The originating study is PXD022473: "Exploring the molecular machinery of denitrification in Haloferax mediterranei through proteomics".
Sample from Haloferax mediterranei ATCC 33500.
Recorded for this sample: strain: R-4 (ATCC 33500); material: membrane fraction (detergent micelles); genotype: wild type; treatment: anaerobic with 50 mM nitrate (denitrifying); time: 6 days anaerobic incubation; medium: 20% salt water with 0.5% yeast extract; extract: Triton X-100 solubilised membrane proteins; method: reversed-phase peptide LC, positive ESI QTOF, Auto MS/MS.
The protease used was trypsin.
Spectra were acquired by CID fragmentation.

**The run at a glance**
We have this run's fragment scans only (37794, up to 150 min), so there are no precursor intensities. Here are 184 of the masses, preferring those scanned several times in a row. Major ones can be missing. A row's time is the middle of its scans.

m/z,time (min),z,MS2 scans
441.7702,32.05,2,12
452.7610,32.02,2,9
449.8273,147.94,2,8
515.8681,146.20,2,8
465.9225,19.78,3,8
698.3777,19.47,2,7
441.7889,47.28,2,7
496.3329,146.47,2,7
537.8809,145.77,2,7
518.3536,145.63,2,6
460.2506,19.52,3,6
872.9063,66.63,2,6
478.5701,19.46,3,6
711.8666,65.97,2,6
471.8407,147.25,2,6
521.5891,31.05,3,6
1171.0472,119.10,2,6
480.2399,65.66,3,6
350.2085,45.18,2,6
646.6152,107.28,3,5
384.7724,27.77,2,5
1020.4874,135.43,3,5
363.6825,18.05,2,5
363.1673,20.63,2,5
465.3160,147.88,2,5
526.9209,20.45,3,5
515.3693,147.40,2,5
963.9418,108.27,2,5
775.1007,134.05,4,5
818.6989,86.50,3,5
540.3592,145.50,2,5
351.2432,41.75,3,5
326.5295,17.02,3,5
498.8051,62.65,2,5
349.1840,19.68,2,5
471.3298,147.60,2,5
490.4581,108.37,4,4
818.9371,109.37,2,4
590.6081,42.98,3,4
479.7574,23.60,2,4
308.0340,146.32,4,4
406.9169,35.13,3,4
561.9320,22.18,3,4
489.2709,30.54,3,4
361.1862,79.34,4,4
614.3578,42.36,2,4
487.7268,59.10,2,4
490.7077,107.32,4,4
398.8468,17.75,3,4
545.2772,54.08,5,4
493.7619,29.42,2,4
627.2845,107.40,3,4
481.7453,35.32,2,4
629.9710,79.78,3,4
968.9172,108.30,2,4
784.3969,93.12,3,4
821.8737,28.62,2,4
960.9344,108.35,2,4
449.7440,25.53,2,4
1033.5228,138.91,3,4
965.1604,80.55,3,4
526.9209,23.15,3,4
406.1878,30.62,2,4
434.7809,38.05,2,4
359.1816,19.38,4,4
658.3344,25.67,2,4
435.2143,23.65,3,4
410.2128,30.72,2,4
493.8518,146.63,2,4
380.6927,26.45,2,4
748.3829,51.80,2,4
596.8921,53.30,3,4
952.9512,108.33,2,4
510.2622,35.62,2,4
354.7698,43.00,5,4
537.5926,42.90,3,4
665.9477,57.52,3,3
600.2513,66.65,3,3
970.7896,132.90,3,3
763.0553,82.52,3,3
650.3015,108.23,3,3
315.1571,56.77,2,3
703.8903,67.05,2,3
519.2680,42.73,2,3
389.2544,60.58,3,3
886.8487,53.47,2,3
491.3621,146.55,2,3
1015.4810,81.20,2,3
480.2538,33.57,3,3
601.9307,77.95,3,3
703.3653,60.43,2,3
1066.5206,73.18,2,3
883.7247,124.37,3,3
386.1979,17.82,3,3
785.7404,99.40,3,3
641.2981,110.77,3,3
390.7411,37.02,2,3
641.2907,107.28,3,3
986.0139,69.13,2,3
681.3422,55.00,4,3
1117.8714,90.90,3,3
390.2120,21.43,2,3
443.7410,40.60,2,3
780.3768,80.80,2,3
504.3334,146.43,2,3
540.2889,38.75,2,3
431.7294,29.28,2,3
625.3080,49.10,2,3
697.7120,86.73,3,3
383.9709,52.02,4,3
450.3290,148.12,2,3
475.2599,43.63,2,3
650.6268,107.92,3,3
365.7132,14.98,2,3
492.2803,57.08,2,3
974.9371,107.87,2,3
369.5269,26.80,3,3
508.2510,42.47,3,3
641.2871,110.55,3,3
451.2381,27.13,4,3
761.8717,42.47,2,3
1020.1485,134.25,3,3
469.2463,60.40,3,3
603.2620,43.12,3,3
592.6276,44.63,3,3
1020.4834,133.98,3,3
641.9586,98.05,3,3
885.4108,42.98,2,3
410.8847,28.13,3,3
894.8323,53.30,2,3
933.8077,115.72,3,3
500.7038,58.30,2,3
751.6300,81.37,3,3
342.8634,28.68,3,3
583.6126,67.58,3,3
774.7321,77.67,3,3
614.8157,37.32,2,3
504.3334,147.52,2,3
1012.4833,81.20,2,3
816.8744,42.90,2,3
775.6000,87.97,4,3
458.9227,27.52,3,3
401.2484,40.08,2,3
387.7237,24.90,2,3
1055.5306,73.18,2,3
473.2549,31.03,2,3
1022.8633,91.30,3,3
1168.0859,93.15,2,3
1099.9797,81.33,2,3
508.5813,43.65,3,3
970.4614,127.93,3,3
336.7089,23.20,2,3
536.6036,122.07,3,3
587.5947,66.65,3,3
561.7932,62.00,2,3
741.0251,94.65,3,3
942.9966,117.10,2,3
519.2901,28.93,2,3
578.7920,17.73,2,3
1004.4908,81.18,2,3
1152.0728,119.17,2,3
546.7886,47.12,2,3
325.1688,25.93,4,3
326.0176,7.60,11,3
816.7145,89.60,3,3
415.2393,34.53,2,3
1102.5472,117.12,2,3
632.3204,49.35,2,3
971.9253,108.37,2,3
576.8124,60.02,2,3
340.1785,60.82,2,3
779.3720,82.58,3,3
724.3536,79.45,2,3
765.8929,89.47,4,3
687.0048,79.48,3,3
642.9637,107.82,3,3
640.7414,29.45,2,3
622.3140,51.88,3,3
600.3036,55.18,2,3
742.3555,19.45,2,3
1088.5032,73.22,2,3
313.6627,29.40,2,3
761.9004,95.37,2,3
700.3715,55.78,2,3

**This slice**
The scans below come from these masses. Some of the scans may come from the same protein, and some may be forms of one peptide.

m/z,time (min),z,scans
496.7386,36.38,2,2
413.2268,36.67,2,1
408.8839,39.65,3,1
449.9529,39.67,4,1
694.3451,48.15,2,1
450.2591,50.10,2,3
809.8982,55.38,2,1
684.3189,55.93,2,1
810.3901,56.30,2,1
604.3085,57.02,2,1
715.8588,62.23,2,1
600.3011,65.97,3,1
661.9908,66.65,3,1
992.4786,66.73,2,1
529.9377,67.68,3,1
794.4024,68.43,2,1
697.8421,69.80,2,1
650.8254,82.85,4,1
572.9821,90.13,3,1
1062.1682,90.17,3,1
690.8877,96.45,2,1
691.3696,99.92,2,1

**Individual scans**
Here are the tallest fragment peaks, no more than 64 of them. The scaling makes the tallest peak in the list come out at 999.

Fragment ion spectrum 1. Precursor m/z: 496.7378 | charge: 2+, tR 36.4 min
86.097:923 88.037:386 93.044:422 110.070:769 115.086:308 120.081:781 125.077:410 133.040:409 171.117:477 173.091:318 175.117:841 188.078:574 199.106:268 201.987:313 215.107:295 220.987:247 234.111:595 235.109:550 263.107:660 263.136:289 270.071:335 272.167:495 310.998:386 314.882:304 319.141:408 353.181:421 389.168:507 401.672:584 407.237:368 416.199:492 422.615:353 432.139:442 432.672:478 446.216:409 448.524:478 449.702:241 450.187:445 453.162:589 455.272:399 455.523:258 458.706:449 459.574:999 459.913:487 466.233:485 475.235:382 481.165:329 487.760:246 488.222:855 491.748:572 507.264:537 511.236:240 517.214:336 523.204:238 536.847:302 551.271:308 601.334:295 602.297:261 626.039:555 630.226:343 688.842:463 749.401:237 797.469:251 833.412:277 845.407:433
Best match: FDESLPER
Reliability: fairly high
Protein: Tat pathway signal protein (HFX_1249, I3R402)
Identified fragments:
86.097 923 imm L/I
88.037 386 ?
93.044 422 ?
110.070 769 ?
115.086 308 ?
120.081 781 imm F
125.077 410 ?
133.040 409 ?
171.117 477 ?
173.091 318 ?
175.117 841 y1
188.078 574 ?
199.106 268 ?
201.987 313 ?
215.107 295 ?
220.987 247 ?
234.111 595 ?
235.109 550 a2
263.107 660 b2
263.136 289 ?
270.071 335 ?
272.167 495 ?
310.998 386 ?
314.882 304 ?
319.141 408 ?
353.181 421 ?
389.168 507 ?
401.672 584 ?
407.237 368 ?
416.199 492 ?
422.615 353 ?
432.139 442 ?
432.672 478 ?
446.216 409 ?
448.524 478 ?
449.702 241 ?
450.187 445 ?
453.162 589 ?
455.272 399 ?
455.523 258 ?
458.706 449 ?
459.574 999 ?
459.913 487 ?
466.233 485 ?
475.235 382 ?
481.165 329 ?
487.760 246 ?
488.222 855 precursor-NH3++
491.748 572 ?
507.264 537 ?
511.236 240 ?
517.214 336 ?
523.204 238 ?
536.847 302 ?
551.271 308 ?
601.334 295 y5
602.297 261 ?
626.039 555 ?
630.226 343 ?
688.842 463 ?
749.401 237 ?
797.469 251 ?
833.412 277 ?
845.407 433 y7

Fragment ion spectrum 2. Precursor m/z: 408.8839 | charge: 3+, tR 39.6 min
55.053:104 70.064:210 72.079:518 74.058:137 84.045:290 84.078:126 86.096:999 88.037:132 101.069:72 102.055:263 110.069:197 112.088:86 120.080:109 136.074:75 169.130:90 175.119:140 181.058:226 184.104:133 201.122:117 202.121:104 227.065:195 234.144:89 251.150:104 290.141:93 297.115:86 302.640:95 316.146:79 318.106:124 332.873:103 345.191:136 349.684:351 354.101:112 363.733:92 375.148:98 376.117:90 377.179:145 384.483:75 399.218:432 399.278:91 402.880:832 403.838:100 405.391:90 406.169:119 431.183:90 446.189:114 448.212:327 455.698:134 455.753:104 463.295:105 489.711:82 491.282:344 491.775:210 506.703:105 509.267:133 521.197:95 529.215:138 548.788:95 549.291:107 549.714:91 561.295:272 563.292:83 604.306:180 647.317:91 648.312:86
Best match: QDALVHLASDR
Reliability: high
Protein: Tat pathway signal protein (HFX_1249, I3R402)
Identified fragments:
55.053 104 ?
70.064 210 ?
72.079 518 imm V
74.058 137 ?
84.045 290 imm Q-NH3
84.078 126 ?
86.096 999 imm L/I
88.037 132 ?
101.069 72 a1
102.055 263 ?
110.069 197 imm H
112.088 86 imm R-NH3
120.080 109 ?
136.074 75 ?
169.130 90 ?
175.119 140 y1
181.058 226 ?
184.104 133 ?
201.122 117 ?
202.121 104 ?
227.065 195 b2-NH3
234.144 89 ?
251.150 104 HL internal
290.141 93 y2
297.115 86 b3-H2O
302.640 95 ?
316.146 79 ?
318.106 124 ?
332.873 103 ?
345.191 136 ?
349.684 351 y6++
354.101 112 ?
363.733 92 ?
375.148 98 ?
376.117 90 ?
377.179 145 y3
384.483 75 ?
399.218 432 y7++
399.278 91 ?
402.880 832 precursor-H2O+++
403.838 100 ?
405.391 90 ?
406.169 119 ?
431.183 90 y4-NH3
446.189 114 ?
448.212 327 y4
455.698 134 ?
455.753 104 y8++
463.295 105 ?
489.711 82 ?
491.282 344 y9++
491.775 210 ?
506.703 105 ?
509.267 133 b5-H2O
521.197 95 ?
529.215 138 ?
548.788 95 y10++
549.291 107 y10++ iso1
549.714 91 ?
561.295 272 y5
563.292 83 ?
604.306 180 ?
647.317 91 b6-NH3
648.312 86 ?

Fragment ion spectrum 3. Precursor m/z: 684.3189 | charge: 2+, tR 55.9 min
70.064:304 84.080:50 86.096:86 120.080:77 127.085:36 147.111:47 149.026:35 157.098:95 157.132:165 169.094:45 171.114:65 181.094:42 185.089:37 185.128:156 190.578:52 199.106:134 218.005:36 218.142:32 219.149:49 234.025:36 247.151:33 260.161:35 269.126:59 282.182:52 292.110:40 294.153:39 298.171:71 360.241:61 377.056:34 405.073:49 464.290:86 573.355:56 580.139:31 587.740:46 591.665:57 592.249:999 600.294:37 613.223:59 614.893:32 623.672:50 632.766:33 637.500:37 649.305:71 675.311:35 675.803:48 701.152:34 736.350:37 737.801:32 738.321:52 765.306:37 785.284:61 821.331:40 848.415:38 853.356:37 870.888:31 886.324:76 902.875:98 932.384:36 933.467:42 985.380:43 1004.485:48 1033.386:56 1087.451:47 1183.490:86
Best match: ALPTVTGDAPMSGE, carrying a sodium ion in place of a proton (+21.982 Da) at an undetermined site
Reliability: fairly high
Protein: Tat pathway signal protein (HFX_1249, I3R402)
Identified fragments:
70.064 304 imm P
84.080 50 ?
86.096 86 imm L/I
120.080 77 ?
127.085 36 ?
147.111 47 ?
149.026 35 ?
157.098 95 ?
157.132 165 a2
169.094 45 ?
171.114 65 ?
181.094 42 ?
185.089 37 ?
185.128 156 b2
190.578 52 ?
199.106 134 ?
218.005 36 ?
218.142 32 ?
219.149 49 ?
234.025 36 ?
247.151 33 ?
260.161 35 ?
269.126 59 ?
282.182 52 b3
292.110 40 y3
294.153 39 ?
298.171 71 ?
360.241 61 ?
377.056 34 ?
405.073 49 ?
464.290 86 b5-H2O
573.355 56 ?
580.139 31 ?
587.740 46 ?
591.665 57 ?
592.249 999 ?
600.294 37 ?
613.223 59 ?
614.893 32 ?
623.672 50 ?
632.766 33 ?
637.500 37 ?
649.305 71 ?
675.311 35 precursor-H2O++
675.803 48 precursor-NH3++
701.152 34 ?
736.350 37 ?
737.801 32 ?
738.321 52 ?
765.306 37 ?
785.284 61 y8
821.331 40 ?
848.415 38 b9
853.356 37 ?
870.888 31 ?
886.324 76 y9
902.875 98 ?
932.384 36 ?
933.467 42 ?
985.380 43 y10
1004.485 48 ?
1033.386 56 ?
1087.451 47 ?
1183.490 86 y12

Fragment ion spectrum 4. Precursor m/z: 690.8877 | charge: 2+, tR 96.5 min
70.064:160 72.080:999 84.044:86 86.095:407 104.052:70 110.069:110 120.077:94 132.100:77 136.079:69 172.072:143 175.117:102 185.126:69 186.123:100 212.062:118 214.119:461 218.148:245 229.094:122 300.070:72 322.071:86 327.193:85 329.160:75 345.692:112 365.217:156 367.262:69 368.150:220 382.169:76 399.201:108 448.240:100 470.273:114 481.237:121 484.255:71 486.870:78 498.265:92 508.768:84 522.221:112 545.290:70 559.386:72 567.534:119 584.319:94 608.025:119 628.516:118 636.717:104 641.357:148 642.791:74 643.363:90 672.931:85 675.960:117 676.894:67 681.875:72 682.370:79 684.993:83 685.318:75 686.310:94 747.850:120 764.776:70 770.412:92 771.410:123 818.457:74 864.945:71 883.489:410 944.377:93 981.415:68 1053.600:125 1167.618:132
Best match: VNNGILEYIFAK
Reliability: fairly high
Protein: Tat pathway signal protein (HFX_1249, I3R402)
Identified fragments:
70.064 160 ?
72.080 999 imm V
84.044 86 imm E-H2O
86.095 407 imm L/I
104.052 70 ?
110.069 110 ?
120.077 94 ?
132.100 77 ?
136.079 69 ?
172.072 143 NG internal
175.117 102 ?
185.126 69 ?
186.123 100 a2
212.062 118 ?
214.119 461 b2
218.148 245 y2
229.094 122 NN internal
300.070 72 ?
322.071 86 ?
327.193 85 ?
329.160 75 ?
345.692 112 ?
365.217 156 y3
367.262 69 ?
368.150 220 b4-NH3
382.169 76 ?
399.201 108 NNGI internal
448.240 100 ?
470.273 114 a5
481.237 121 b5-NH3
484.255 71 ?
486.870 78 ?
498.265 92 b5
508.768 84 ?
522.221 112 ?
545.290 70 ?
559.386 72 ?
567.534 119 ?
584.319 94 y10++
608.025 119 ?
628.516 118 ?
636.717 104 ?
641.357 148 y5
642.791 74 ?
643.363 90 ?
672.931 85 ?
675.960 117 ?
676.894 67 ?
681.875 72 precursor-H2O++
682.370 79 precursor-NH3++
684.993 83 ?
685.318 75 ?
686.310 94 ?
747.850 120 ?
764.776 70 ?
770.412 92 y6
771.410 123 ?
818.457 74 ?
864.945 71 ?
883.489 410 y7
944.377 93 ?
981.415 68 ?
1053.600 125 y9
1167.618 132 y10

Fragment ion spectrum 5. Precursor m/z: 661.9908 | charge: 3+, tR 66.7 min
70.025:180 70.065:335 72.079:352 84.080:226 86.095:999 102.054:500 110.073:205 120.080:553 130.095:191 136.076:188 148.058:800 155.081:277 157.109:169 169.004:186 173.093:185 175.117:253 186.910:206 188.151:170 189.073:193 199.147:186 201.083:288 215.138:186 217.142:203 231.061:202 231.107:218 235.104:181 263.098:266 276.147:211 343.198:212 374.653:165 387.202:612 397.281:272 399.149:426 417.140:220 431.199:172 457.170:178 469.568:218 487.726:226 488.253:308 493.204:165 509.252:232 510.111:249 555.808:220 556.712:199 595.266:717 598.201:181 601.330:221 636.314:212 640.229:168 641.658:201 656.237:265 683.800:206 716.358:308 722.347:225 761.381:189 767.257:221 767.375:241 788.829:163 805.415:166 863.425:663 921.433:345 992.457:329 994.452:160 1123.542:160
Best match: APDDPVPAGTAEFDTLPDR
Reliability: fairly high
Protein: Tat pathway signal protein (HFX_1249, I3R402)
Identified fragments:
70.025 180 ?
70.065 335 imm P
72.079 352 imm V
84.080 226 ?
86.095 999 imm L/I
102.054 500 imm E
110.073 205 ?
120.080 553 imm F
130.095 191 ?
136.076 188 ?
148.058 800 ?
155.081 277 ?
157.109 169 y1-H2O
169.004 186 ?
173.093 185 ?
175.117 253 y1
186.910 206 ?
188.151 170 ?
189.073 193 ?
199.147 186 ?
201.083 288 ?
215.138 186 ?
217.142 203 ?
231.061 202 ?
231.107 218 ?
235.104 181 ?
263.098 266 ?
276.147 211 ?
343.198 212 ?
374.653 165 ?
387.202 612 y3
397.281 272 ?
399.149 426 b4
417.140 220 ?
431.199 172 ?
457.170 178 ?
469.568 218 ?
487.726 226 y8-H2O++
488.253 308 ?
493.204 165 ?
509.252 232 ?
510.111 249 ?
555.808 220 ?
556.712 199 ?
595.266 717 b6
598.201 181 ?
601.330 221 y5
636.314 212 ?
640.229 168 ?
641.658 201 ?
656.237 265 ?
683.800 206 ?
716.358 308 y6
722.347 225 ?
761.381 189 ?
767.257 221 ?
767.375 241 ?
788.829 163 ?
805.415 166 ?
863.425 663 y7
921.433 345 b10
992.457 329 b11
994.452 160 ?
1123.542 160 ?

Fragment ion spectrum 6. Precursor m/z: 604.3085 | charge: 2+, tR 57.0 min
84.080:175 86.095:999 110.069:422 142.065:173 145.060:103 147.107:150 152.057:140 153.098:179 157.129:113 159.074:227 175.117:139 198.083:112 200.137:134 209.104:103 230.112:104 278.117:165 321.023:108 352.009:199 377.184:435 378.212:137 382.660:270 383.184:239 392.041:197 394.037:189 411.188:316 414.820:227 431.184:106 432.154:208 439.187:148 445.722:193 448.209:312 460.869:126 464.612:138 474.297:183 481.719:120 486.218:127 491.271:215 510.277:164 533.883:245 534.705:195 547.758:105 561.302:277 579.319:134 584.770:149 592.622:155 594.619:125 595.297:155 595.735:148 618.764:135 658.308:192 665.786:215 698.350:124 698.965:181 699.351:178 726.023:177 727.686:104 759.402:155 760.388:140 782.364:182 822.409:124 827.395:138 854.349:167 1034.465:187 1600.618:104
Relative to scan 2, the neutral mass is about 17.03 Da lighter. The peaks in common include that scan's y1, y4 and y9++.
Best match: [Gln->pyro-Glu]-QDALVHLASDR
Reliability: high
Protein: Tat pathway signal protein (HFX_1249, I3R402)
Identified fragments:
84.080 175 ?
86.095 999 imm L/I
110.069 422 imm H
142.065 173 ?
145.060 103 ?
147.107 150 ?
152.057 140 ?
153.098 179 ?
157.129 113 ?
159.074 227 ?
175.117 139 y1
198.083 112 ?
200.137 134 ?
209.104 103 ?
230.112 104 ?
278.117 165 ?
321.023 108 ?
352.009 199 ?
377.184 435 ?
378.212 137 ?
382.660 270 ?
383.184 239 ?
392.041 197 ?
394.037 189 ?
411.188 316 b4
414.820 227 ?
431.184 106 y4-NH3
432.154 208 ?
439.187 148 ?
445.722 193 ?
448.209 312 y4
460.869 126 ?
464.612 138 ?
474.297 183 ?
481.719 120 ?
486.218 127 ?
491.271 215 y9++
510.277 164 ?
533.883 245 ?
534.705 195 ?
547.758 105 ?
561.302 277 ?
579.319 134 ?
584.770 149 ?
592.622 155 ?
594.619 125 ?
595.297 155 precursor-H2O++
595.735 148 ?
618.764 135 ?
658.308 192 ?
665.786 215 ?
698.350 124 y6
698.965 181 ?
699.351 178 ?
726.023 177 ?
727.686 104 ?
759.402 155 ?
760.388 140 b7
782.364 182 ?
822.409 124 ?
827.395 138 ?
854.349 167 ?
1034.465 187 ?
1600.618 104 ?

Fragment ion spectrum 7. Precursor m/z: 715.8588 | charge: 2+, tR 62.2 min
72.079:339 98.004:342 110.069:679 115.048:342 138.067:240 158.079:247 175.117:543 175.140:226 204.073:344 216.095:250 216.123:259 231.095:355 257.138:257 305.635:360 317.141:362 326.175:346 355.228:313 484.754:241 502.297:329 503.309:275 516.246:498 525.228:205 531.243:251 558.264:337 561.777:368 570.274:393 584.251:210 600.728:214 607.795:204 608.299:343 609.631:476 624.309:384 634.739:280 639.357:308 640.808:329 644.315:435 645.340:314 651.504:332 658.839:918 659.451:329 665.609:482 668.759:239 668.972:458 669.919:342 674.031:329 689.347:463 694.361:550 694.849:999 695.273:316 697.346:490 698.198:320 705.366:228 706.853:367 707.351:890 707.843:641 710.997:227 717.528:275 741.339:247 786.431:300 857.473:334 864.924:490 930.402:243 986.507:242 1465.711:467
Best match: [Carbamyl]-ATTEQAFHVLDR
Reliability: medium
Protein: Tat pathway signal protein (HFX_1249, I3R402), if the peptide is right
Identified fragments:
72.079 339 imm V
98.004 342 ?
110.069 679 imm H
115.048 342 b1
138.067 240 ?
158.079 247 ?
175.117 543 y1
175.140 226 ?
204.073 344 ?
216.095 250 b2
216.123 259 ?
231.095 355 ?
257.138 257 ?
305.635 360 ?
317.141 362 b3
326.175 346 ?
355.228 313 ?
484.754 241 y8-NH3++
502.297 329 y4
503.309 275 ?
516.246 498 ?
525.228 205 ?
531.243 251 ?
558.264 337 ?
561.777 368 ?
570.274 393 ?
584.251 210 ?
600.728 214 ?
607.795 204 ?
608.299 343 y10++
609.631 476 ?
624.309 384 ?
634.739 280 ?
639.357 308 y5
640.808 329 ?
644.315 435 ?
645.340 314 ?
651.504 332 ?
658.839 918 y11++
659.451 329 ?
665.609 482 ?
668.759 239 ?
668.972 458 ?
669.919 342 ?
674.031 329 ?
689.347 463 ?
694.361 550 ?
694.849 999 ?
695.273 316 ?
697.346 490 ?
698.198 320 ?
705.366 228 ?
706.853 367 precursor-H2O++
707.351 890 precursor-NH3++
707.843 641 ?
710.997 227 ?
717.528 275 ?
741.339 247 ?
786.431 300 y6
857.473 334 y7
864.924 490 ?
930.402 243 ?
986.507 242 ?
1465.711 467 ?

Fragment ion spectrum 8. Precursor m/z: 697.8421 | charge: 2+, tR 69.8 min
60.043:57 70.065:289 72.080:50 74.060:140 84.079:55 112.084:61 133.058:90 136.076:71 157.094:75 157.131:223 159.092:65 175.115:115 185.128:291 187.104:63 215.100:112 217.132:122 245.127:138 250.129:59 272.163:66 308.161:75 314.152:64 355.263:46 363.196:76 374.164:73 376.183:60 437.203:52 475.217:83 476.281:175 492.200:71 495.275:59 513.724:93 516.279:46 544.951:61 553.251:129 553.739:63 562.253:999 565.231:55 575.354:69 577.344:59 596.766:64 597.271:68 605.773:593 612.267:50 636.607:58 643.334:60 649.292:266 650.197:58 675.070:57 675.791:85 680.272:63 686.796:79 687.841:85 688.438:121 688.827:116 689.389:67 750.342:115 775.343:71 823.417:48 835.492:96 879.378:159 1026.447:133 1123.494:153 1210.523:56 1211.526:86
Best match: ALSPFETPDFDR
Reliability: fairly high
Protein: Tat pathway signal protein (HFX_1249, I3R402)
Identified fragments:
60.043 57 ?
70.065 289 imm P
72.080 50 ?
74.060 140 imm T
84.079 55 ?
112.084 61 ?
133.058 90 ?
136.076 71 ?
157.094 75 ?
157.131 223 a2
159.092 65 ?
175.115 115 y1
185.128 291 b2
187.104 63 ?
215.100 112 ?
217.132 122 PF-CO internal
245.127 138 PF internal
250.129 59 ?
272.163 66 b3
308.161 75 ?
314.152 64 ?
355.263 46 ?
363.196 76 ?
374.164 73 ?
376.183 60 ?
437.203 52 ?
475.217 83 PFET internal
476.281 175 ?
492.200 71 ?
495.275 59 ?
513.724 93 y8++
516.279 46 b5
544.951 61 ?
553.251 129 y9-H2O++
553.739 63 y9-NH3++
562.253 999 y9++
565.231 55 ?
575.354 69 ?
577.344 59 ?
596.766 64 y10-H2O++
597.271 68 y10-NH3++
605.773 593 y10++
612.267 50 ?
636.607 58 ?
643.334 60 ?
649.292 266 y5
650.197 58 ?
675.070 57 ?
675.791 85 ?
680.272 63 ?
686.796 79 ?
687.841 85 ?
688.438 121 ?
688.827 116 precursor-H2O++
689.389 67 ?
750.342 115 y6
775.343 71 ?
823.417 48 ?
835.492 96 ?
879.378 159 y7
1026.447 133 y8
1123.494 153 y9
1210.523 56 y10
1211.526 86 ?

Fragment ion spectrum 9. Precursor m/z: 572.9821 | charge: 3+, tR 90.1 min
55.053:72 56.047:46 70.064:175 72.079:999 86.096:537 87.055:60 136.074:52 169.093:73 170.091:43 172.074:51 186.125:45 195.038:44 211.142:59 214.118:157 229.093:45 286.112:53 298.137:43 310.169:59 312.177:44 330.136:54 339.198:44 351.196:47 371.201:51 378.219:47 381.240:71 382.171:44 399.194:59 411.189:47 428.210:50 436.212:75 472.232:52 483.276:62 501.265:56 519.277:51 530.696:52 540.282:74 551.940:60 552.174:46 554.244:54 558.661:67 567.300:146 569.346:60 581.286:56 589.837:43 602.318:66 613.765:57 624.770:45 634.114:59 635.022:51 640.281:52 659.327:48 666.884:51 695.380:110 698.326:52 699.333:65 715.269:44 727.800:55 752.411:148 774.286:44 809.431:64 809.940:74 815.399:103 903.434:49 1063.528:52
Best match: VNNGILEYIFAK[Carbamyl]HR
Reliability: fairly high
Protein: Tat pathway signal protein (HFX_1249, I3R402)
Identified fragments:
55.053 72 ?
56.047 46 ?
70.064 175 ?
72.079 999 imm V
86.096 537 imm L/I
87.055 60 imm N
136.074 52 imm Y
169.093 73 ?
170.091 43 ?
172.074 51 ?
186.125 45 a2
195.038 44 ?
211.142 59 ?
214.118 157 b2
229.093 45 NN internal
286.112 53 ?
298.137 43 ?
310.169 59 ?
312.177 44 y2
330.136 54 ?
339.198 44 ?
351.196 47 y5++
371.201 51 ?
378.219 47 ?
381.240 71 ?
382.171 44 ?
399.194 59 ?
411.189 47 ?
428.210 50 ?
436.212 75 ?
472.232 52 ?
483.276 62 y3
501.265 56 ?
519.277 51 ILEY internal
530.696 52 ?
540.282 74 ?
551.940 60 ?
552.174 46 ?
554.244 54 ?
558.661 67 ?
567.300 146 precursor-NH3+++
569.346 60 ?
581.286 56 ?
589.837 43 ?
602.318 66 ?
613.765 57 ?
624.770 45 ?
634.114 59 ?
635.022 51 ?
640.281 52 ?
659.327 48 ?
666.884 51 y10++
695.380 110 y11++
698.326 52 ?
699.333 65 ?
715.269 44 ?
727.800 55 ?
752.411 148 y12++
774.286 44 ?
809.431 64 y13++
809.940 74 y13++ iso1
815.399 103 ?
903.434 49 ?
1063.528 52 ?

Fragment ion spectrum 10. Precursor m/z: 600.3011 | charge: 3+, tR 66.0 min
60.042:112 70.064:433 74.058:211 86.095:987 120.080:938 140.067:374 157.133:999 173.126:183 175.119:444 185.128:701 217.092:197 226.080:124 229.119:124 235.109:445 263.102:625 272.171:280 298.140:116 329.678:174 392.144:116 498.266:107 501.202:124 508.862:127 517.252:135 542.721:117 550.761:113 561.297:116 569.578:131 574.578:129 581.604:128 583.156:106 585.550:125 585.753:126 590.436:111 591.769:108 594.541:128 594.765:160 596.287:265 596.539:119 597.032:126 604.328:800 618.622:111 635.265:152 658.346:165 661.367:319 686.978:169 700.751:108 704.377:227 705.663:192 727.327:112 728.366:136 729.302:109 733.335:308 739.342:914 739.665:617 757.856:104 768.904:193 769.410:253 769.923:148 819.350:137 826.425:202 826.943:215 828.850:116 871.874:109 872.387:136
Best match: FDESLPERVDLPEPR
Reliability: high
Protein: Tat pathway signal protein (HFX_1249, I3R402)
Identified fragments:
60.042 112 ?
70.064 433 imm P
74.058 211 ?
86.095 987 imm L/I
120.080 938 imm F
140.067 374 ?
157.133 999 ?
173.126 183 ?
175.119 444 y1
185.128 701 ?
217.092 197 ?
226.080 124 ?
229.119 124 ?
235.109 445 a2
263.102 625 b2
272.171 280 y2
298.140 116 ?
329.678 174 ?
392.144 116 b3
498.266 107 y4
501.202 124 ?
508.862 127 ?
517.252 135 ?
542.721 117 ?
550.761 113 ?
561.297 116 ?
569.578 131 ?
574.578 129 ?
581.604 128 ?
583.156 106 ?
585.550 125 ?
585.753 126 ?
590.436 111 ?
591.769 108 ?
594.541 128 ?
594.765 160 ?
596.287 265 ?
596.539 119 ?
597.032 126 ?
604.328 800 y10++
618.622 111 ?
635.265 152 ?
658.346 165 ?
661.367 319 ?
686.978 169 ?
700.751 108 ?
704.377 227 y12++
705.663 192 ?
727.327 112 ?
728.366 136 ?
729.302 109 ?
733.335 308 ?
739.342 914 ?
739.665 617 ?
757.856 104 ?
768.904 193 y13++
769.410 253 y13++ iso1
769.923 148 ?
819.350 137 ?
826.425 202 y14++
826.943 215 ?
828.850 116 ?
871.874 109 ?
872.387 136 ?

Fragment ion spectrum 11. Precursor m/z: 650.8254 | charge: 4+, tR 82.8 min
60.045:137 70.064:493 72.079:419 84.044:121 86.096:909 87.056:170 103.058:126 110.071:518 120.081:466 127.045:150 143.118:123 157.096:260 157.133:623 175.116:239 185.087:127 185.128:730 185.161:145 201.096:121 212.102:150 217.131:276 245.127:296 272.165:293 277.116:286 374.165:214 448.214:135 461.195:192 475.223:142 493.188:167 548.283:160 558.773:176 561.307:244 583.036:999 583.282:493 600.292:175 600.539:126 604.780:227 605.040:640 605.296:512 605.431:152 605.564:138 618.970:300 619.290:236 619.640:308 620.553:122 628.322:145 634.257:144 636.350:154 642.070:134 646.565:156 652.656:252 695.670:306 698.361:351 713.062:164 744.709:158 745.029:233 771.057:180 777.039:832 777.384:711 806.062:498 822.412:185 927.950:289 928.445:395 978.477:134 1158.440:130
Relative to scan 8, this peptide measures about 1205.60 Da heavier. Recurring here: scan 8's b2, b3 and y1.
Best match: ALSPFETPDFDRQDALVHLASDR
Reliability: high
Protein: Tat pathway signal protein (HFX_1249, I3R402)
Identified fragments:
60.045 137 imm S
70.064 493 imm P
72.079 419 imm V
84.044 121 imm E-H2O
86.096 909 imm L/I
87.056 170 ?
103.058 126 ?
110.071 518 imm H
120.081 466 imm F
127.045 150 ?
143.118 123 ?
157.096 260 ?
157.133 623 a2
175.116 239 y1
185.087 127 ?
185.128 730 b2
185.161 145 ?
201.096 121 ?
212.102 150 ?
217.131 276 ?
245.127 296 PF internal
272.165 293 b3
277.116 286 FE internal
374.165 214 ?
448.214 135 y4
461.195 192 ?
475.223 142 ?
493.188 167 ?
548.283 160 y14+++
558.773 176 ?
561.307 244 y5
583.036 999 y20++++
583.282 493 y20++++ iso1
600.292 175 ?
600.539 126 ?
604.780 227 ?
605.040 640 ?
605.296 512 ?
605.431 152 ?
605.564 138 ?
618.970 300 y16+++
619.290 236 ?
619.640 308 ?
620.553 122 ?
628.322 145 ?
634.257 144 ?
636.350 154 ?
642.070 134 ?
646.565 156 precursor-NH3++++
652.656 252 y17+++
695.670 306 y18+++
698.361 351 y6
713.062 164 ?
744.709 158 y19+++
745.029 233 ?
771.057 180 b21+++
777.039 832 y20+++
777.384 711 ?
806.062 498 y21+++
822.412 185 ?
927.950 289 y16++
928.445 395 y16++ iso1
978.477 134 y17++
1158.440 130 ?

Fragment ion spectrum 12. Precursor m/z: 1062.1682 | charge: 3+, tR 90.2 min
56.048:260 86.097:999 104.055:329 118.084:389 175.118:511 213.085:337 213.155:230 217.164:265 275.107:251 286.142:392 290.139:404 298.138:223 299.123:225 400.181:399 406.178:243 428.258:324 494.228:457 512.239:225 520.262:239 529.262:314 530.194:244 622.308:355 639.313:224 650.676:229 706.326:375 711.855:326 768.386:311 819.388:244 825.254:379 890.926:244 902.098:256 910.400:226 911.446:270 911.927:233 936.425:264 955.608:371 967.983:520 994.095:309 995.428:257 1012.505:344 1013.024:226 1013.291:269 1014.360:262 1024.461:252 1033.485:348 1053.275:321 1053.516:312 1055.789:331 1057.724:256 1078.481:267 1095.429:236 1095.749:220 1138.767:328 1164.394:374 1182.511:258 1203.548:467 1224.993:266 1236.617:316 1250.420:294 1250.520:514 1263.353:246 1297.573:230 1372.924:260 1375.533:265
Best match: LFSPGHAEQGLVEGIGDNLGDDSGIDAMVDR
Reliability: fairly high
Protein: Tat pathway signal protein (HFX_1249, I3R402)
Identified fragments:
56.048 260 ?
86.097 999 imm L/I
104.055 329 imm M
118.084 389 ?
175.118 511 y1
213.085 337 ?
213.155 230 ?
217.164 265 ?
275.107 251 ?
286.142 392 ?
290.139 404 y2
298.138 223 ?
299.123 225 ?
400.181 399 IGDN internal
406.178 243 ?
428.258 324 ?
494.228 457 ?
512.239 225 ?
520.262 239 y4
529.262 314 ?
530.194 244 ?
622.308 355 ?
639.313 224 b6
650.676 229 ?
706.326 375 y6
711.855 326 b14++
768.386 311 b15++
819.388 244 y7
825.254 379 ?
890.926 244 ?
902.098 256 ?
910.400 226 y18++
911.446 270 b18++
911.927 233 ?
936.425 264 ?
955.608 371 ?
967.983 520 b19++
994.095 309 ?
995.428 257 ?
1012.505 344 ?
1013.024 226 ?
1013.291 269 ?
1014.360 262 ?
1024.461 252 y20++
1033.485 348 ?
1053.275 321 ?
1053.516 312 ?
1055.789 331 ?
1057.724 256 ?
1078.481 267 y10
1095.429 236 ?
1095.749 220 ?
1138.767 328 ?
1164.394 374 ?
1182.511 258 ?
1203.548 467 ?
1224.993 266 ?
1236.617 316 b12
1250.420 294 ?
1250.520 514 y12
1263.353 246 ?
1297.573 230 b26++
1372.924 260 ?
1375.533 265 ?

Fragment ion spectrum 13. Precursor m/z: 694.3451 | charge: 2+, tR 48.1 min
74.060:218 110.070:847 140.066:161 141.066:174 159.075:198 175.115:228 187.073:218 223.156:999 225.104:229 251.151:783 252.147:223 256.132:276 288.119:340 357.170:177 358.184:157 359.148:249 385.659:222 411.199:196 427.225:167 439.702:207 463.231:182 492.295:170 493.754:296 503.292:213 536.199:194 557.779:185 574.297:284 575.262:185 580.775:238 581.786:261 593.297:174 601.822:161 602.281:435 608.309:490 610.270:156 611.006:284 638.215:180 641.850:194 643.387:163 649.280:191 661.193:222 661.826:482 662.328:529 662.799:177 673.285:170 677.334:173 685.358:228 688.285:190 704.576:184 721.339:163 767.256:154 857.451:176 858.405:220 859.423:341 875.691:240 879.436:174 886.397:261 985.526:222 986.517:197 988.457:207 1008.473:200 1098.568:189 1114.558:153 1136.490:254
Best match: ATTEQAFHVLDR
Reliability: fairly high
Protein: Tat pathway signal protein (HFX_1249, I3R402)
Identified fragments:
74.060 218 imm T
110.070 847 imm H
140.066 161 ?
141.066 174 ?
159.075 198 ?
175.115 228 ?
187.073 218 ?
223.156 999 ?
225.104 229 ?
251.151 783 ?
252.147 223 ?
256.132 276 b3-H2O
288.119 340 ?
357.170 177 ?
358.184 157 ?
359.148 249 ?
385.659 222 ?
411.199 196 ?
427.225 167 ?
439.702 207 ?
463.231 182 ?
492.295 170 ?
493.754 296 ?
503.292 213 ?
536.199 194 ?
557.779 185 y9++
574.297 284 ?
575.262 185 ?
580.775 238 ?
581.786 261 ?
593.297 174 ?
601.822 161 ?
602.281 435 b6
608.309 490 y10++
610.270 156 ?
611.006 284 ?
638.215 180 ?
641.850 194 ?
643.387 163 ?
649.280 191 ?
661.193 222 ?
661.826 482 ?
662.328 529 ?
662.799 177 ?
673.285 170 ?
677.334 173 ?
685.358 228 precursor-H2O++
688.285 190 ?
704.576 184 ?
721.339 163 ?
767.256 154 ?
857.451 176 y7
858.405 220 a8
859.423 341 ?
875.691 240 ?
879.436 174 ?
886.397 261 b8
985.526 222 y8
986.517 197 ?
988.457 207 ?
1008.473 200 ?
1098.568 189 b10
1114.558 153 y9
1136.490 254 ?

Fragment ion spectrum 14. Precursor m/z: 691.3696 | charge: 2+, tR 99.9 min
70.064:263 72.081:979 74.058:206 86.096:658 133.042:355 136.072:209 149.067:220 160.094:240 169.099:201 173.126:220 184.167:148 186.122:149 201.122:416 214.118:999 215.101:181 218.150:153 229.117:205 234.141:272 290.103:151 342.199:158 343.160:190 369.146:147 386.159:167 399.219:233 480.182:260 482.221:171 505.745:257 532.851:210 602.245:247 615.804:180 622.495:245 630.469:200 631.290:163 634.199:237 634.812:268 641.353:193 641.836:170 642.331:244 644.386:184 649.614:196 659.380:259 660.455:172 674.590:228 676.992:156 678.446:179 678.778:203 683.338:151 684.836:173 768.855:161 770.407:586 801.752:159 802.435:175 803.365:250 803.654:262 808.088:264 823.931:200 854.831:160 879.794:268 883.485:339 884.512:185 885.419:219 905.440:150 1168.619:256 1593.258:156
Against scan 4, this peptide measures about 0.96 Da heavier. Shared peaks include that scan's b2, y2, y6 and y7.
Best match: VNN[Deamidated]GILEYIFAK
Reliability: low
Protein: Tat pathway signal protein (HFX_1249, I3R402), if the peptide is right
Identified fragments:
70.064 263 ?
72.081 979 imm V
74.058 206 ?
86.096 658 imm L/I
133.042 355 ?
136.072 209 ?
149.067 220 ?
160.094 240 ?
169.099 201 ?
173.126 220 ?
184.167 148 ?
186.122 149 a2
201.122 416 y2-NH3
214.118 999 b2
215.101 181 ?
218.150 153 y2
229.117 205 ?
234.141 272 ?
290.103 151 ?
342.199 158 ?
343.160 190 ?
369.146 147 ?
386.159 167 ?
399.219 233 ?
480.182 260 ?
482.221 171 b5-NH3
505.745 257 ?
532.851 210 ?
602.245 247 ?
615.804 180 ?
622.495 245 ?
630.469 200 ?
631.290 163 ?
634.199 237 ?
634.812 268 ?
641.353 193 ?
641.836 170 y11++
642.331 244 ?
644.386 184 ?
649.614 196 ?
659.380 259 ?
660.455 172 ?
674.590 228 ?
676.992 156 ?
678.446 179 ?
678.778 203 ?
683.338 151 ?
684.836 173 ?
768.855 161 ?
770.407 586 y6
801.752 159 ?
802.435 175 ?
803.365 250 ?
803.654 262 ?
808.088 264 ?
823.931 200 ?
854.831 160 ?
879.794 268 ?
883.485 339 y7
884.512 185 ?
885.419 219 ?
905.440 150 ?
1168.619 256 y10
1593.258 156 ?

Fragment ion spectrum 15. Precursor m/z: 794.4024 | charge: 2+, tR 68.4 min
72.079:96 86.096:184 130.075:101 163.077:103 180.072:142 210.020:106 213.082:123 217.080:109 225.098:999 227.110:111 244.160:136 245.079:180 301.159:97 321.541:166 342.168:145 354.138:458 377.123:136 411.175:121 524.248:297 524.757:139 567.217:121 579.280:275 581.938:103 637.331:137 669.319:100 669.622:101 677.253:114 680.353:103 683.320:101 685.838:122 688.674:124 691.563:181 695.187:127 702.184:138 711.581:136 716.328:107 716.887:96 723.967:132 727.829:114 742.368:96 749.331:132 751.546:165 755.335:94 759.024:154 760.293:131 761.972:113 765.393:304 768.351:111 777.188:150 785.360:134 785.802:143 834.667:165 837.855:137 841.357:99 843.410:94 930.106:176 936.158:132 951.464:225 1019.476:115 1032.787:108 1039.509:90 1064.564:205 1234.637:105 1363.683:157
Best match: SHEGLLWSVGYSPR
Reliability: fairly high
Protein: Tat pathway signal protein (HFX_1249, I3R402)
Identified fragments:
72.079 96 imm V
86.096 184 imm L/I
130.075 101 ?
163.077 103 ?
180.072 142 ?
210.020 106 ?
213.082 123 ?
217.080 109 ?
225.098 999 b2
227.110 111 ?
244.160 136 ?
245.079 180 ?
301.159 97 ?
321.541 166 ?
342.168 145 ?
354.138 458 b3
377.123 136 ?
411.175 121 ?
524.248 297 b5
524.757 139 b10-H2O++
567.217 121 ?
579.280 275 y5
581.938 103 ?
637.331 137 b6
669.319 100 ?
669.622 101 ?
677.253 114 ?
680.353 103 ?
683.320 101 ?
685.838 122 ?
688.674 124 ?
691.563 181 ?
695.187 127 ?
702.184 138 ?
711.581 136 ?
716.328 107 ?
716.887 96 ?
723.967 132 ?
727.829 114 ?
742.368 96 y13-NH3++
749.331 132 ?
751.546 165 ?
755.335 94 ?
759.024 154 ?
760.293 131 ?
761.972 113 ?
765.393 304 y7
768.351 111 ?
777.188 150 ?
785.360 134 ?
785.802 143 ?
834.667 165 ?
837.855 137 ?
841.357 99 ?
843.410 94 ?
930.106 176 ?
936.158 132 ?
951.464 225 y8
1019.476 115 ?
1032.787 108 ?
1039.509 90 ?
1064.564 205 y9
1234.637 105 y11
1363.683 157 y12

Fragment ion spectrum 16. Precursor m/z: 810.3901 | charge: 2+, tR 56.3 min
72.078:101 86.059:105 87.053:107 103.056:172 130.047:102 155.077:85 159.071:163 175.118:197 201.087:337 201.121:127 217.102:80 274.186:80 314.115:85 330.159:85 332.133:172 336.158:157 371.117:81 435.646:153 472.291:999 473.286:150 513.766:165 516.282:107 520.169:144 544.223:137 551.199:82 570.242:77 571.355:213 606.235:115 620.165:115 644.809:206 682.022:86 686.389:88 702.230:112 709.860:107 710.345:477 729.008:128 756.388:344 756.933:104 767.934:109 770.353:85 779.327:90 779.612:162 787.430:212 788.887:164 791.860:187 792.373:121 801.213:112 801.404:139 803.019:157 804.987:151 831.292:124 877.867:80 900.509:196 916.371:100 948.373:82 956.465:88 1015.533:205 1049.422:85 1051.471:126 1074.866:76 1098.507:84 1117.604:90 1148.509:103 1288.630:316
Best match: EAMN[Deamidated]GTDLTDVPTVR
Reliability: fairly high
Protein: Tat pathway signal protein (HFX_1249, I3R402)
Identified fragments:
72.078 101 imm V
86.059 105 ?
87.053 107 ?
103.056 172 ?
130.047 102 ?
155.077 85 ?
159.071 163 ?
175.118 197 y1
201.087 337 b2
201.121 127 ?
217.102 80 ?
274.186 80 y2
314.115 85 b3-H2O
330.159 85 ?
332.133 172 b3
336.158 157 ?
371.117 81 ?
435.646 153 ?
472.291 999 y4
473.286 150 ?
513.766 165 ?
516.282 107 ?
520.169 144 ?
544.223 137 ?
551.199 82 ?
570.242 77 ?
571.355 213 y5
606.235 115 ?
620.165 115 ?
644.809 206 ?
682.022 86 ?
686.389 88 y6
702.230 112 b7-H2O
709.860 107 ?
710.345 477 y13++
729.008 128 ?
756.388 344 ?
756.933 104 ?
767.934 109 ?
770.353 85 ?
779.327 90 ?
779.612 162 ?
787.430 212 y7
788.887 164 ?
791.860 187 ?
792.373 121 ?
801.213 112 ?
801.404 139 ?
803.019 157 ?
804.987 151 ?
831.292 124 ?
877.867 80 ?
900.509 196 y8
916.371 100 b9-H2O
948.373 82 ?
956.465 88 ?
1015.533 205 y9
1049.422 85 b10
1051.471 126 ?
1074.866 76 ?
1098.507 84 ?
1117.604 90 ?
1148.509 103 ?
1288.630 316 y12

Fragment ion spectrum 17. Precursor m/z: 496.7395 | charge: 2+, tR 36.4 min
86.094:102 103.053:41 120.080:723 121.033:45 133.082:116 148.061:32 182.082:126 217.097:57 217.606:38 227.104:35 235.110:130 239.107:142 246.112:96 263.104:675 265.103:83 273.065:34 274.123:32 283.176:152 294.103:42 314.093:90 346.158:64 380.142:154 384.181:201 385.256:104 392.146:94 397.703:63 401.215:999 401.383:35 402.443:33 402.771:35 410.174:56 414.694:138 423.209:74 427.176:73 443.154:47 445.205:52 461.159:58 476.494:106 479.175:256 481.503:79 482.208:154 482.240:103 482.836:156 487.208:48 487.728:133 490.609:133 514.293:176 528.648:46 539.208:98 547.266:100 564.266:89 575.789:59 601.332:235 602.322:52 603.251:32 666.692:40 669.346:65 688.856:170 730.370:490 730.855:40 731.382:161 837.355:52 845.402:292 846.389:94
The same precursor as scan 1 and at about the same time. Recurring here: that scan's b2, y5 and y7.
Best match: FDESLPER
Reliability: high
Protein: Tat pathway signal protein (HFX_1249, I3R402)
Identified fragments:
86.094 102 ?
103.053 41 ?
120.080 723 imm F
121.033 45 ?
133.082 116 ?
148.061 32 ?
182.082 126 ?
217.097 57 ?
217.606 38 ?
227.104 35 PE internal
235.110 130 a2
239.107 142 ?
246.112 96 ?
263.104 675 b2
265.103 83 ?
273.065 34 ?
274.123 32 ?
283.176 152 ?
294.103 42 ?
314.093 90 ?
346.158 64 ?
380.142 154 ?
384.181 201 ?
385.256 104 ?
392.146 94 b3
397.703 63 ?
401.215 999 y3
401.383 35 ?
402.443 33 ?
402.771 35 ?
410.174 56 ?
414.694 138 y7-NH3++
423.209 74 y7++
427.176 73 ?
443.154 47 ?
445.205 52 ?
461.159 58 ?
476.494 106 ?
479.175 256 b4
481.503 79 ?
482.208 154 ?
482.240 103 ?
482.836 156 ?
487.208 48 ?
487.728 133 precursor-H2O++
490.609 133 ?
514.293 176 y4
528.648 46 ?
539.208 98 ?
547.266 100 ?
564.266 89 ?
575.789 59 ?
601.332 235 y5
602.322 52 ?
603.251 32 ?
666.692 40 ?
669.346 65 ?
688.856 170 ?
730.370 490 y6
730.855 40 ?
731.382 161 ?
837.355 52 ?
845.402 292 y7
846.389 94 ?

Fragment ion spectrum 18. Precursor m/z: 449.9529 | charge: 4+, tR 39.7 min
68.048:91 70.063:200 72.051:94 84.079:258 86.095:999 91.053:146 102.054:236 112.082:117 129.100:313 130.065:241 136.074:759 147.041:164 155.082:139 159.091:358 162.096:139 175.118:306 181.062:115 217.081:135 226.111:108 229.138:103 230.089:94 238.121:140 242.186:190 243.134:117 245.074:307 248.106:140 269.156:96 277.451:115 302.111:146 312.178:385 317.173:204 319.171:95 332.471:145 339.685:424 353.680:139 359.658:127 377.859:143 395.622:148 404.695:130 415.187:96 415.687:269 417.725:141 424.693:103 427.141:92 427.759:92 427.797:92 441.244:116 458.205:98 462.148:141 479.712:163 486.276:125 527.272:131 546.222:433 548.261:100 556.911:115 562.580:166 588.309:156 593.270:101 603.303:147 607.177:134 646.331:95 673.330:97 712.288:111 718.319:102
Best match: LKDWYDEEDQYHR
Reliability: high
Protein: Tat pathway signal protein (HFX_1249, I3R402)
Identified fragments:
68.048 91 ?
70.063 200 ?
72.051 94 ?
84.079 258 imm K-NH3
86.095 999 imm L/I
91.053 146 ?
102.054 236 imm E
112.082 117 ?
129.100 313 ?
130.065 241 ?
136.074 759 imm Y
147.041 164 ?
155.082 139 ?
159.091 358 imm W
162.096 139 ?
175.118 306 y1
181.062 115 ?
217.081 135 ?
226.111 108 ?
229.138 103 ?
230.089 94 ?
238.121 140 y3++
242.186 190 b2
243.134 117 ?
245.074 307 ?
248.106 140 ?
269.156 96 ?
277.451 115 ?
302.111 146 ?
312.178 385 y2
317.173 204 ?
319.171 95 ?
332.471 145 ?
339.685 424 ?
353.680 139 b5++
359.658 127 ?
377.859 143 ?
395.622 148 ?
404.695 130 ?
415.187 96 y6-H2O++
415.687 269 ?
417.725 141 ?
424.693 103 ?
427.141 92 ?
427.759 92 ?
427.797 92 ?
441.244 116 ?
458.205 98 ?
462.148 141 ?
479.712 163 y7-H2O++
486.276 125 ?
527.272 131 ?
546.222 433 y8++
548.261 100 ?
556.911 115 ?
562.580 166 ?
588.309 156 ?
593.270 101 KDWY internal
603.303 147 y4
607.177 134 ?
646.331 95 ?
673.330 97 ?
712.288 111 y10-NH3++
718.319 102 y5

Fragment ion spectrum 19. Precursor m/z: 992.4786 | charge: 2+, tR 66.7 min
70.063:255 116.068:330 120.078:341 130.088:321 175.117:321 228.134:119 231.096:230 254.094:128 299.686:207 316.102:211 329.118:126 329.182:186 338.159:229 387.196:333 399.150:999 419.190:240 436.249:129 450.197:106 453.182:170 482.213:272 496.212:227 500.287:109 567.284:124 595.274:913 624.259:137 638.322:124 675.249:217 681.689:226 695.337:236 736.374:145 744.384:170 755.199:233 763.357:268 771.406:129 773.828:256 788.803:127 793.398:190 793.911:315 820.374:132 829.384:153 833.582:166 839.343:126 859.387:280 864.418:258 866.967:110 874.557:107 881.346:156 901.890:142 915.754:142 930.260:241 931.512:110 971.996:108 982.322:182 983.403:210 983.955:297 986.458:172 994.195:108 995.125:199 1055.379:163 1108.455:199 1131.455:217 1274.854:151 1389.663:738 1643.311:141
The same neutral mass as scan 5, at another charge and at about the same time. Recurring here: that scan's b4, b6, y1 and y3.
Best match: APDDPVPAGTAEFDTLPDR
Reliability: fairly high
Protein: Tat pathway signal protein (HFX_1249, I3R402)
Identified fragments:
70.063 255 imm P
116.068 330 ?
120.078 341 imm F
130.088 321 ?
175.117 321 y1
228.134 119 ?
231.096 230 ?
254.094 128 ?
299.686 207 ?
316.102 211 ?
329.118 126 ?
329.182 186 ?
338.159 229 ?
387.196 333 y3
399.150 999 b4
419.190 240 ?
436.249 129 ?
450.197 106 ?
453.182 170 ?
482.213 272 ?
496.212 227 b5
500.287 109 y4
567.284 124 ?
595.274 913 b6
624.259 137 ?
638.322 124 ?
675.249 217 ?
681.689 226 ?
695.337 236 y13++
736.374 145 ?
744.384 170 ?
755.199 233 ?
763.357 268 b8
771.406 129 ?
773.828 256 ?
788.803 127 ?
793.398 190 y15++
793.911 315 ?
820.374 132 b9
829.384 153 ?
833.582 166 ?
839.343 126 ?
859.387 280 ?
864.418 258 ?
866.967 110 ?
874.557 107 ?
881.346 156 ?
901.890 142 ?
915.754 142 ?
930.260 241 ?
931.512 110 ?
971.996 108 ?
982.322 182 ?
983.403 210 ?
983.955 297 precursor-NH3++
986.458 172 ?
994.195 108 ?
995.125 199 ?
1055.379 163 ?
1108.455 199 ?
1131.455 217 ?
1274.854 151 ?
1389.663 738 y13
1643.311 141 ?

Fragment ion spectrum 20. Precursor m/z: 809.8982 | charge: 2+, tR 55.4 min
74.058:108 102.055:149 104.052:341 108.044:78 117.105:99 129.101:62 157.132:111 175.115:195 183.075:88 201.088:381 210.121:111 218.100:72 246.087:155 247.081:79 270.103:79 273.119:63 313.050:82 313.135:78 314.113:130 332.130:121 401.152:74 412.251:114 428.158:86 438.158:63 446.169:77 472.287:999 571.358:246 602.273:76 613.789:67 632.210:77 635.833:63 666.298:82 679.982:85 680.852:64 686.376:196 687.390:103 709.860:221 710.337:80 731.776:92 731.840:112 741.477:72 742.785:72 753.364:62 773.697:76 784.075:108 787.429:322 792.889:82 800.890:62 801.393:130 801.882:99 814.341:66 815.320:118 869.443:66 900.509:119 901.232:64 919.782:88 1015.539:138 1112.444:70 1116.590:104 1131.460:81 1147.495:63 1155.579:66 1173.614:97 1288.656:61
Against scan 16, this peptide measures about 0.98 Da lighter. Shared peaks include that scan's b3, y1, y4, y5, y6, y7, y8 and y9. Shifted by that mass, divided by the ion's charge: scan 16's y13++ to 709.860.
Best match: EAMNGTDLTDVPTVR
Reliability: high
Protein: Tat pathway signal protein (HFX_1249, I3R402)
Identified fragments:
74.058 108 ?
102.055 149 a1
104.052 341 imm M
108.044 78 ?
117.105 99 ?
129.101 62 ?
157.132 111 ?
175.115 195 y1
183.075 88 b2-H2O
201.088 381 b2
210.121 111 ?
218.100 72 ?
246.087 155 ?
247.081 79 ?
270.103 79 ?
273.119 63 NGT internal
313.050 82 ?
313.135 78 ?
314.113 130 b3-H2O
332.130 121 b3
401.152 74 ?
412.251 114 ?
428.158 86 b4-H2O
438.158 63 ?
446.169 77 b4
472.287 999 y4
571.358 246 y5
602.273 76 ?
613.789 67 ?
632.210 77 ?
635.833 63 ?
666.298 82 ?
679.982 85 ?
680.852 64 ?
686.376 196 y6
687.390 103 ?
709.860 221 y13++
710.337 80 ?
731.776 92 ?
731.840 112 ?
741.477 72 ?
742.785 72 ?
753.364 62 ?
773.697 76 ?
784.075 108 ?
787.429 322 y7
792.889 82 ?
800.890 62 precursor-H2O++
801.393 130 precursor-NH3++
801.882 99 ?
814.341 66 b8-H2O
815.320 118 b8-NH3
869.443 66 ?
900.509 119 y8
901.232 64 ?
919.782 88 ?
1015.539 138 y9
1112.444 70 ?
1116.590 104 y10
1131.460 81 ?
1147.495 63 b11
1155.579 66 y11-H2O
1173.614 97 y11
1288.656 61 ?

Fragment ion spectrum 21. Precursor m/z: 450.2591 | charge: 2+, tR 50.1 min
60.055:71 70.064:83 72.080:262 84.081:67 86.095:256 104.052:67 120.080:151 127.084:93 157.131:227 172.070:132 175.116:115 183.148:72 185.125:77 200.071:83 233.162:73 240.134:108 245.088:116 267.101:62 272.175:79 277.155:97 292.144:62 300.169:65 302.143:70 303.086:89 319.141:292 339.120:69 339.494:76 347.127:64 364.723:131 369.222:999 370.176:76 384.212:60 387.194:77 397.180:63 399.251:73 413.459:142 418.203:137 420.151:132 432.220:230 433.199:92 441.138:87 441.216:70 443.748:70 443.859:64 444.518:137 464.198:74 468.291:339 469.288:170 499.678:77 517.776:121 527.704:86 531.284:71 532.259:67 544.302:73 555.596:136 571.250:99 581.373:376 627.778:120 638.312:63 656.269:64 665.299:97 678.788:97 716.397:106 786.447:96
Best match: GNFLVPPR
Reliability: high
Protein: Tat pathway signal protein (HFX_1249, I3R402)
Identified fragments:
60.055 71 ?
70.064 83 imm P
72.080 262 imm V
84.081 67 ?
86.095 256 imm L/I
104.052 67 ?
120.080 151 imm F
127.084 93 ?
157.131 227 ?
172.070 132 b2
175.116 115 y1
183.148 72 ?
185.125 77 ?
200.071 83 ?
233.162 73 ?
240.134 108 ?
245.088 116 ?
267.101 62 ?
272.175 79 y2
277.155 97 ?
292.144 62 ?
300.169 65 ?
302.143 70 ?
303.086 89 ?
319.141 292 b3
339.120 69 ?
339.494 76 ?
347.127 64 ?
364.723 131 y6++
369.222 999 y3
370.176 76 ?
384.212 60 ?
387.194 77 ?
397.180 63 ?
399.251 73 ?
413.459 142 ?
418.203 137 ?
420.151 132 ?
432.220 230 b4
433.199 92 ?
441.138 87 ?
441.216 70 ?
443.748 70 ?
443.859 64 ?
444.518 137 ?
464.198 74 ?
468.291 339 y4
469.288 170 ?
499.678 77 ?
517.776 121 ?
527.704 86 ?
531.284 71 b5
532.259 67 ?
544.302 73 ?
555.596 136 ?
571.250 99 ?
581.373 376 y5
627.778 120 ?
638.312 63 ?
656.269 64 ?
665.299 97 ?
678.788 97 ?
716.397 106 ?
786.447 96 ?

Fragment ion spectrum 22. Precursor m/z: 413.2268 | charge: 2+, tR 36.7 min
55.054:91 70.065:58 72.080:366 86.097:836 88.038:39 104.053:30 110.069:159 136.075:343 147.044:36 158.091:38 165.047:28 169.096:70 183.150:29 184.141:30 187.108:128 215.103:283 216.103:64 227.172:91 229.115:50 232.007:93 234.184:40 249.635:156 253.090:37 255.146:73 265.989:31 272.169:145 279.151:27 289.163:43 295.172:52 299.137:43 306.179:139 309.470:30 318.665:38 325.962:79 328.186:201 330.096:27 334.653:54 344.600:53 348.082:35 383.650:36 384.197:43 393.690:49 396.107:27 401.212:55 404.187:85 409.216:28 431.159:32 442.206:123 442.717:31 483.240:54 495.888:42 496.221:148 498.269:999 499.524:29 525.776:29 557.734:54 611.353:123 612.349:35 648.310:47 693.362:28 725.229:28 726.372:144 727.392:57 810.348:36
Best match: VDLPEPR
Reliability: high
Protein: Tat pathway signal protein (HFX_1249, I3R402)
Identified fragments:
55.054 91 ?
70.065 58 imm P
72.080 366 imm V
86.097 836 imm L/I
88.038 39 imm D
104.053 30 ?
110.069 159 ?
136.075 343 ?
147.044 36 ?
158.091 38 y1-NH3
165.047 28 ?
169.096 70 ?
183.150 29 ?
184.141 30 ?
187.108 128 a2
215.103 283 b2
216.103 64 ?
227.172 91 ?
229.115 50 ?
232.007 93 ?
234.184 40 ?
249.635 156 y4++
253.090 37 ?
255.146 73 y2-NH3
265.989 31 ?
272.169 145 y2
279.151 27 ?
289.163 43 ?
295.172 52 ?
299.137 43 ?
306.179 139 y5++
309.470 30 ?
318.665 38 ?
325.962 79 ?
328.186 201 b3
330.096 27 ?
334.653 54 ?
344.600 53 ?
348.082 35 ?
383.650 36 ?
384.197 43 ?
393.690 49 ?
396.107 27 ?
401.212 55 y3
404.187 85 ?
409.216 28 ?
431.159 32 ?
442.206 123 ?
442.717 31 ?
483.240 54 ?
495.888 42 ?
496.221 148 ?
498.269 999 y4
499.524 29 ?
525.776 29 ?
557.734 54 ?
611.353 123 y5
612.349 35 ?
648.310 47 ?
693.362 28 ?
725.229 28 ?
726.372 144 y6
727.392 57 ?
810.348 36 ?

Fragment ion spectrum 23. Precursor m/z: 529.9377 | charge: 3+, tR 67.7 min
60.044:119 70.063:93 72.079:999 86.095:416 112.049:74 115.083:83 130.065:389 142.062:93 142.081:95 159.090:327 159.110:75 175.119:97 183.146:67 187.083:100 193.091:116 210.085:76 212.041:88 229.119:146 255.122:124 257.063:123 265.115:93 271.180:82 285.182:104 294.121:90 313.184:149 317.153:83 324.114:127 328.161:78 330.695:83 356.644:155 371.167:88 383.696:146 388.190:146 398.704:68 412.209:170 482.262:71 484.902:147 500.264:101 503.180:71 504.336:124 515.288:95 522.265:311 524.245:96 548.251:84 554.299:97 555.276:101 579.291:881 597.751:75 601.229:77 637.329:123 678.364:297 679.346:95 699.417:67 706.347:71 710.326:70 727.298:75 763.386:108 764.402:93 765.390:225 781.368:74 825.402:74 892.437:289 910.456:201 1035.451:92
The same neutral mass as scan 15, at another charge. Shared peaks include scan 15's b5, b6, y5 and y7.
Best match: SHEGLLWSVGYSPR
Reliability: high
Protein: Tat pathway signal protein (HFX_1249, I3R402)
Identified fragments:
60.044 119 a1
70.063 93 imm P
72.079 999 imm V
86.095 416 imm L/I
112.049 74 ?
115.083 83 ?
130.065 389 ?
142.062 93 ?
142.081 95 ?
159.090 327 imm W
159.110 75 ?
175.119 97 y1
183.146 67 ?
187.083 100 ?
193.091 116 ?
210.085 76 ?
212.041 88 ?
229.119 146 ?
255.122 124 ?
257.063 123 ?
265.115 93 ?
271.180 82 ?
285.182 104 ?
294.121 90 ?
313.184 149 ?
317.153 83 ?
324.114 127 ?
328.161 78 ?
330.695 83 ?
356.644 155 ?
371.167 88 ?
383.696 146 ?
388.190 146 ?
398.704 68 ?
412.209 170 b7++
482.262 71 ?
484.902 147 ?
500.264 101 ?
503.180 71 ?
504.336 124 ?
515.288 95 ?
522.265 311 y4
524.245 96 b5
548.251 84 ?
554.299 97 ?
555.276 101 ?
579.291 881 y5
597.751 75 ?
601.229 77 ?
637.329 123 b6
678.364 297 y6
679.346 95 ?
699.417 67 ?
706.347 71 ?
710.326 70 ?
727.298 75 ?
763.386 108 ?
764.402 93 ?
765.390 225 y7
781.368 74 ?
825.402 74 ?
892.437 289 b8-H2O
910.456 201 b8
1035.451 92 ?

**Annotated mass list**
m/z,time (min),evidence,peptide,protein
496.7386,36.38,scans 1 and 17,FDESLPER,Tat pathway signal protein (I3R402)
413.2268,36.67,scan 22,VDLPEPR,Tat pathway signal protein (I3R402)
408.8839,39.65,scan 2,QDALVHLASDR,Tat pathway signal protein (I3R402)
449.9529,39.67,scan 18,LKDWYDEEDQYHR,Tat pathway signal protein (I3R402)
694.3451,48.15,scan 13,ATTEQAFHVLDR,Tat pathway signal protein (I3R402)
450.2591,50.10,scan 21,GNFLVPPR,Tat pathway signal protein (I3R402)
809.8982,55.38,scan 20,EAMNGTDLTDVPTVR,Tat pathway signal protein (I3R402)
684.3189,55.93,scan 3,ALPTVTGDAPMSGE + a sodium ion in place of a proton (+21.982 Da) (site open),Tat pathway signal protein (I3R402)
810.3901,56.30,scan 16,EAMN[Deamidated]GTDLTDVPTVR,Tat pathway signal protein (I3R402)
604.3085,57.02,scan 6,[Gln->pyro-Glu]-QDALVHLASDR,Tat pathway signal protein (I3R402)
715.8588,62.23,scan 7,[Carbamyl]-ATTEQAFHVLDR (uncertain),"Tat pathway signal protein (I3R402), if the peptide is right"
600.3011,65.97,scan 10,FDESLPERVDLPEPR,Tat pathway signal protein (I3R402)
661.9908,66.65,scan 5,APDDPVPAGTAEFDTLPDR,Tat pathway signal protein (I3R402)
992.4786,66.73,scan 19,APDDPVPAGTAEFDTLPDR,Tat pathway signal protein (I3R402)
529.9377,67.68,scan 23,SHEGLLWSVGYSPR,Tat pathway signal protein (I3R402)
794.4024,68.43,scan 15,SHEGLLWSVGYSPR,Tat pathway signal protein (I3R402)
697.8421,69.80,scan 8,ALSPFETPDFDR,Tat pathway signal protein (I3R402)
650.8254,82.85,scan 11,ALSPFETPDFDRQDALVHLASDR,Tat pathway signal protein (I3R402)
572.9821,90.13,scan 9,VNNGILEYIFAK[Carbamyl]HR,Tat pathway signal protein (I3R402)
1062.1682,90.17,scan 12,LFSPGHAEQGLVEGIGDNLGDDSGIDAMVDR,Tat pathway signal protein (I3R402)
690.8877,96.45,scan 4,VNNGILEYIFAK,Tat pathway signal protein (I3R402)
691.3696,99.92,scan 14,VNN[Deamidated]GILEYIFAK (uncertain),"Tat pathway signal protein (I3R402), if the peptide is right"

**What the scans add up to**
- Scans 1, 2, 3, 4, 5, 6, 8, 9, 10, 11, 12, 13, 15, 16, 17, 18, 19, 20, 21, 22 and 23: 16 peptides of Tat pathway signal protein (HFX_1249, I3R402). These scans cover residues 31-49, 90-101, 106-119, 124-161, 269-281, 285-315, 377-391, 394-415 and 419-432 of its 432 residues. Scans 7 and 14 may belong here too.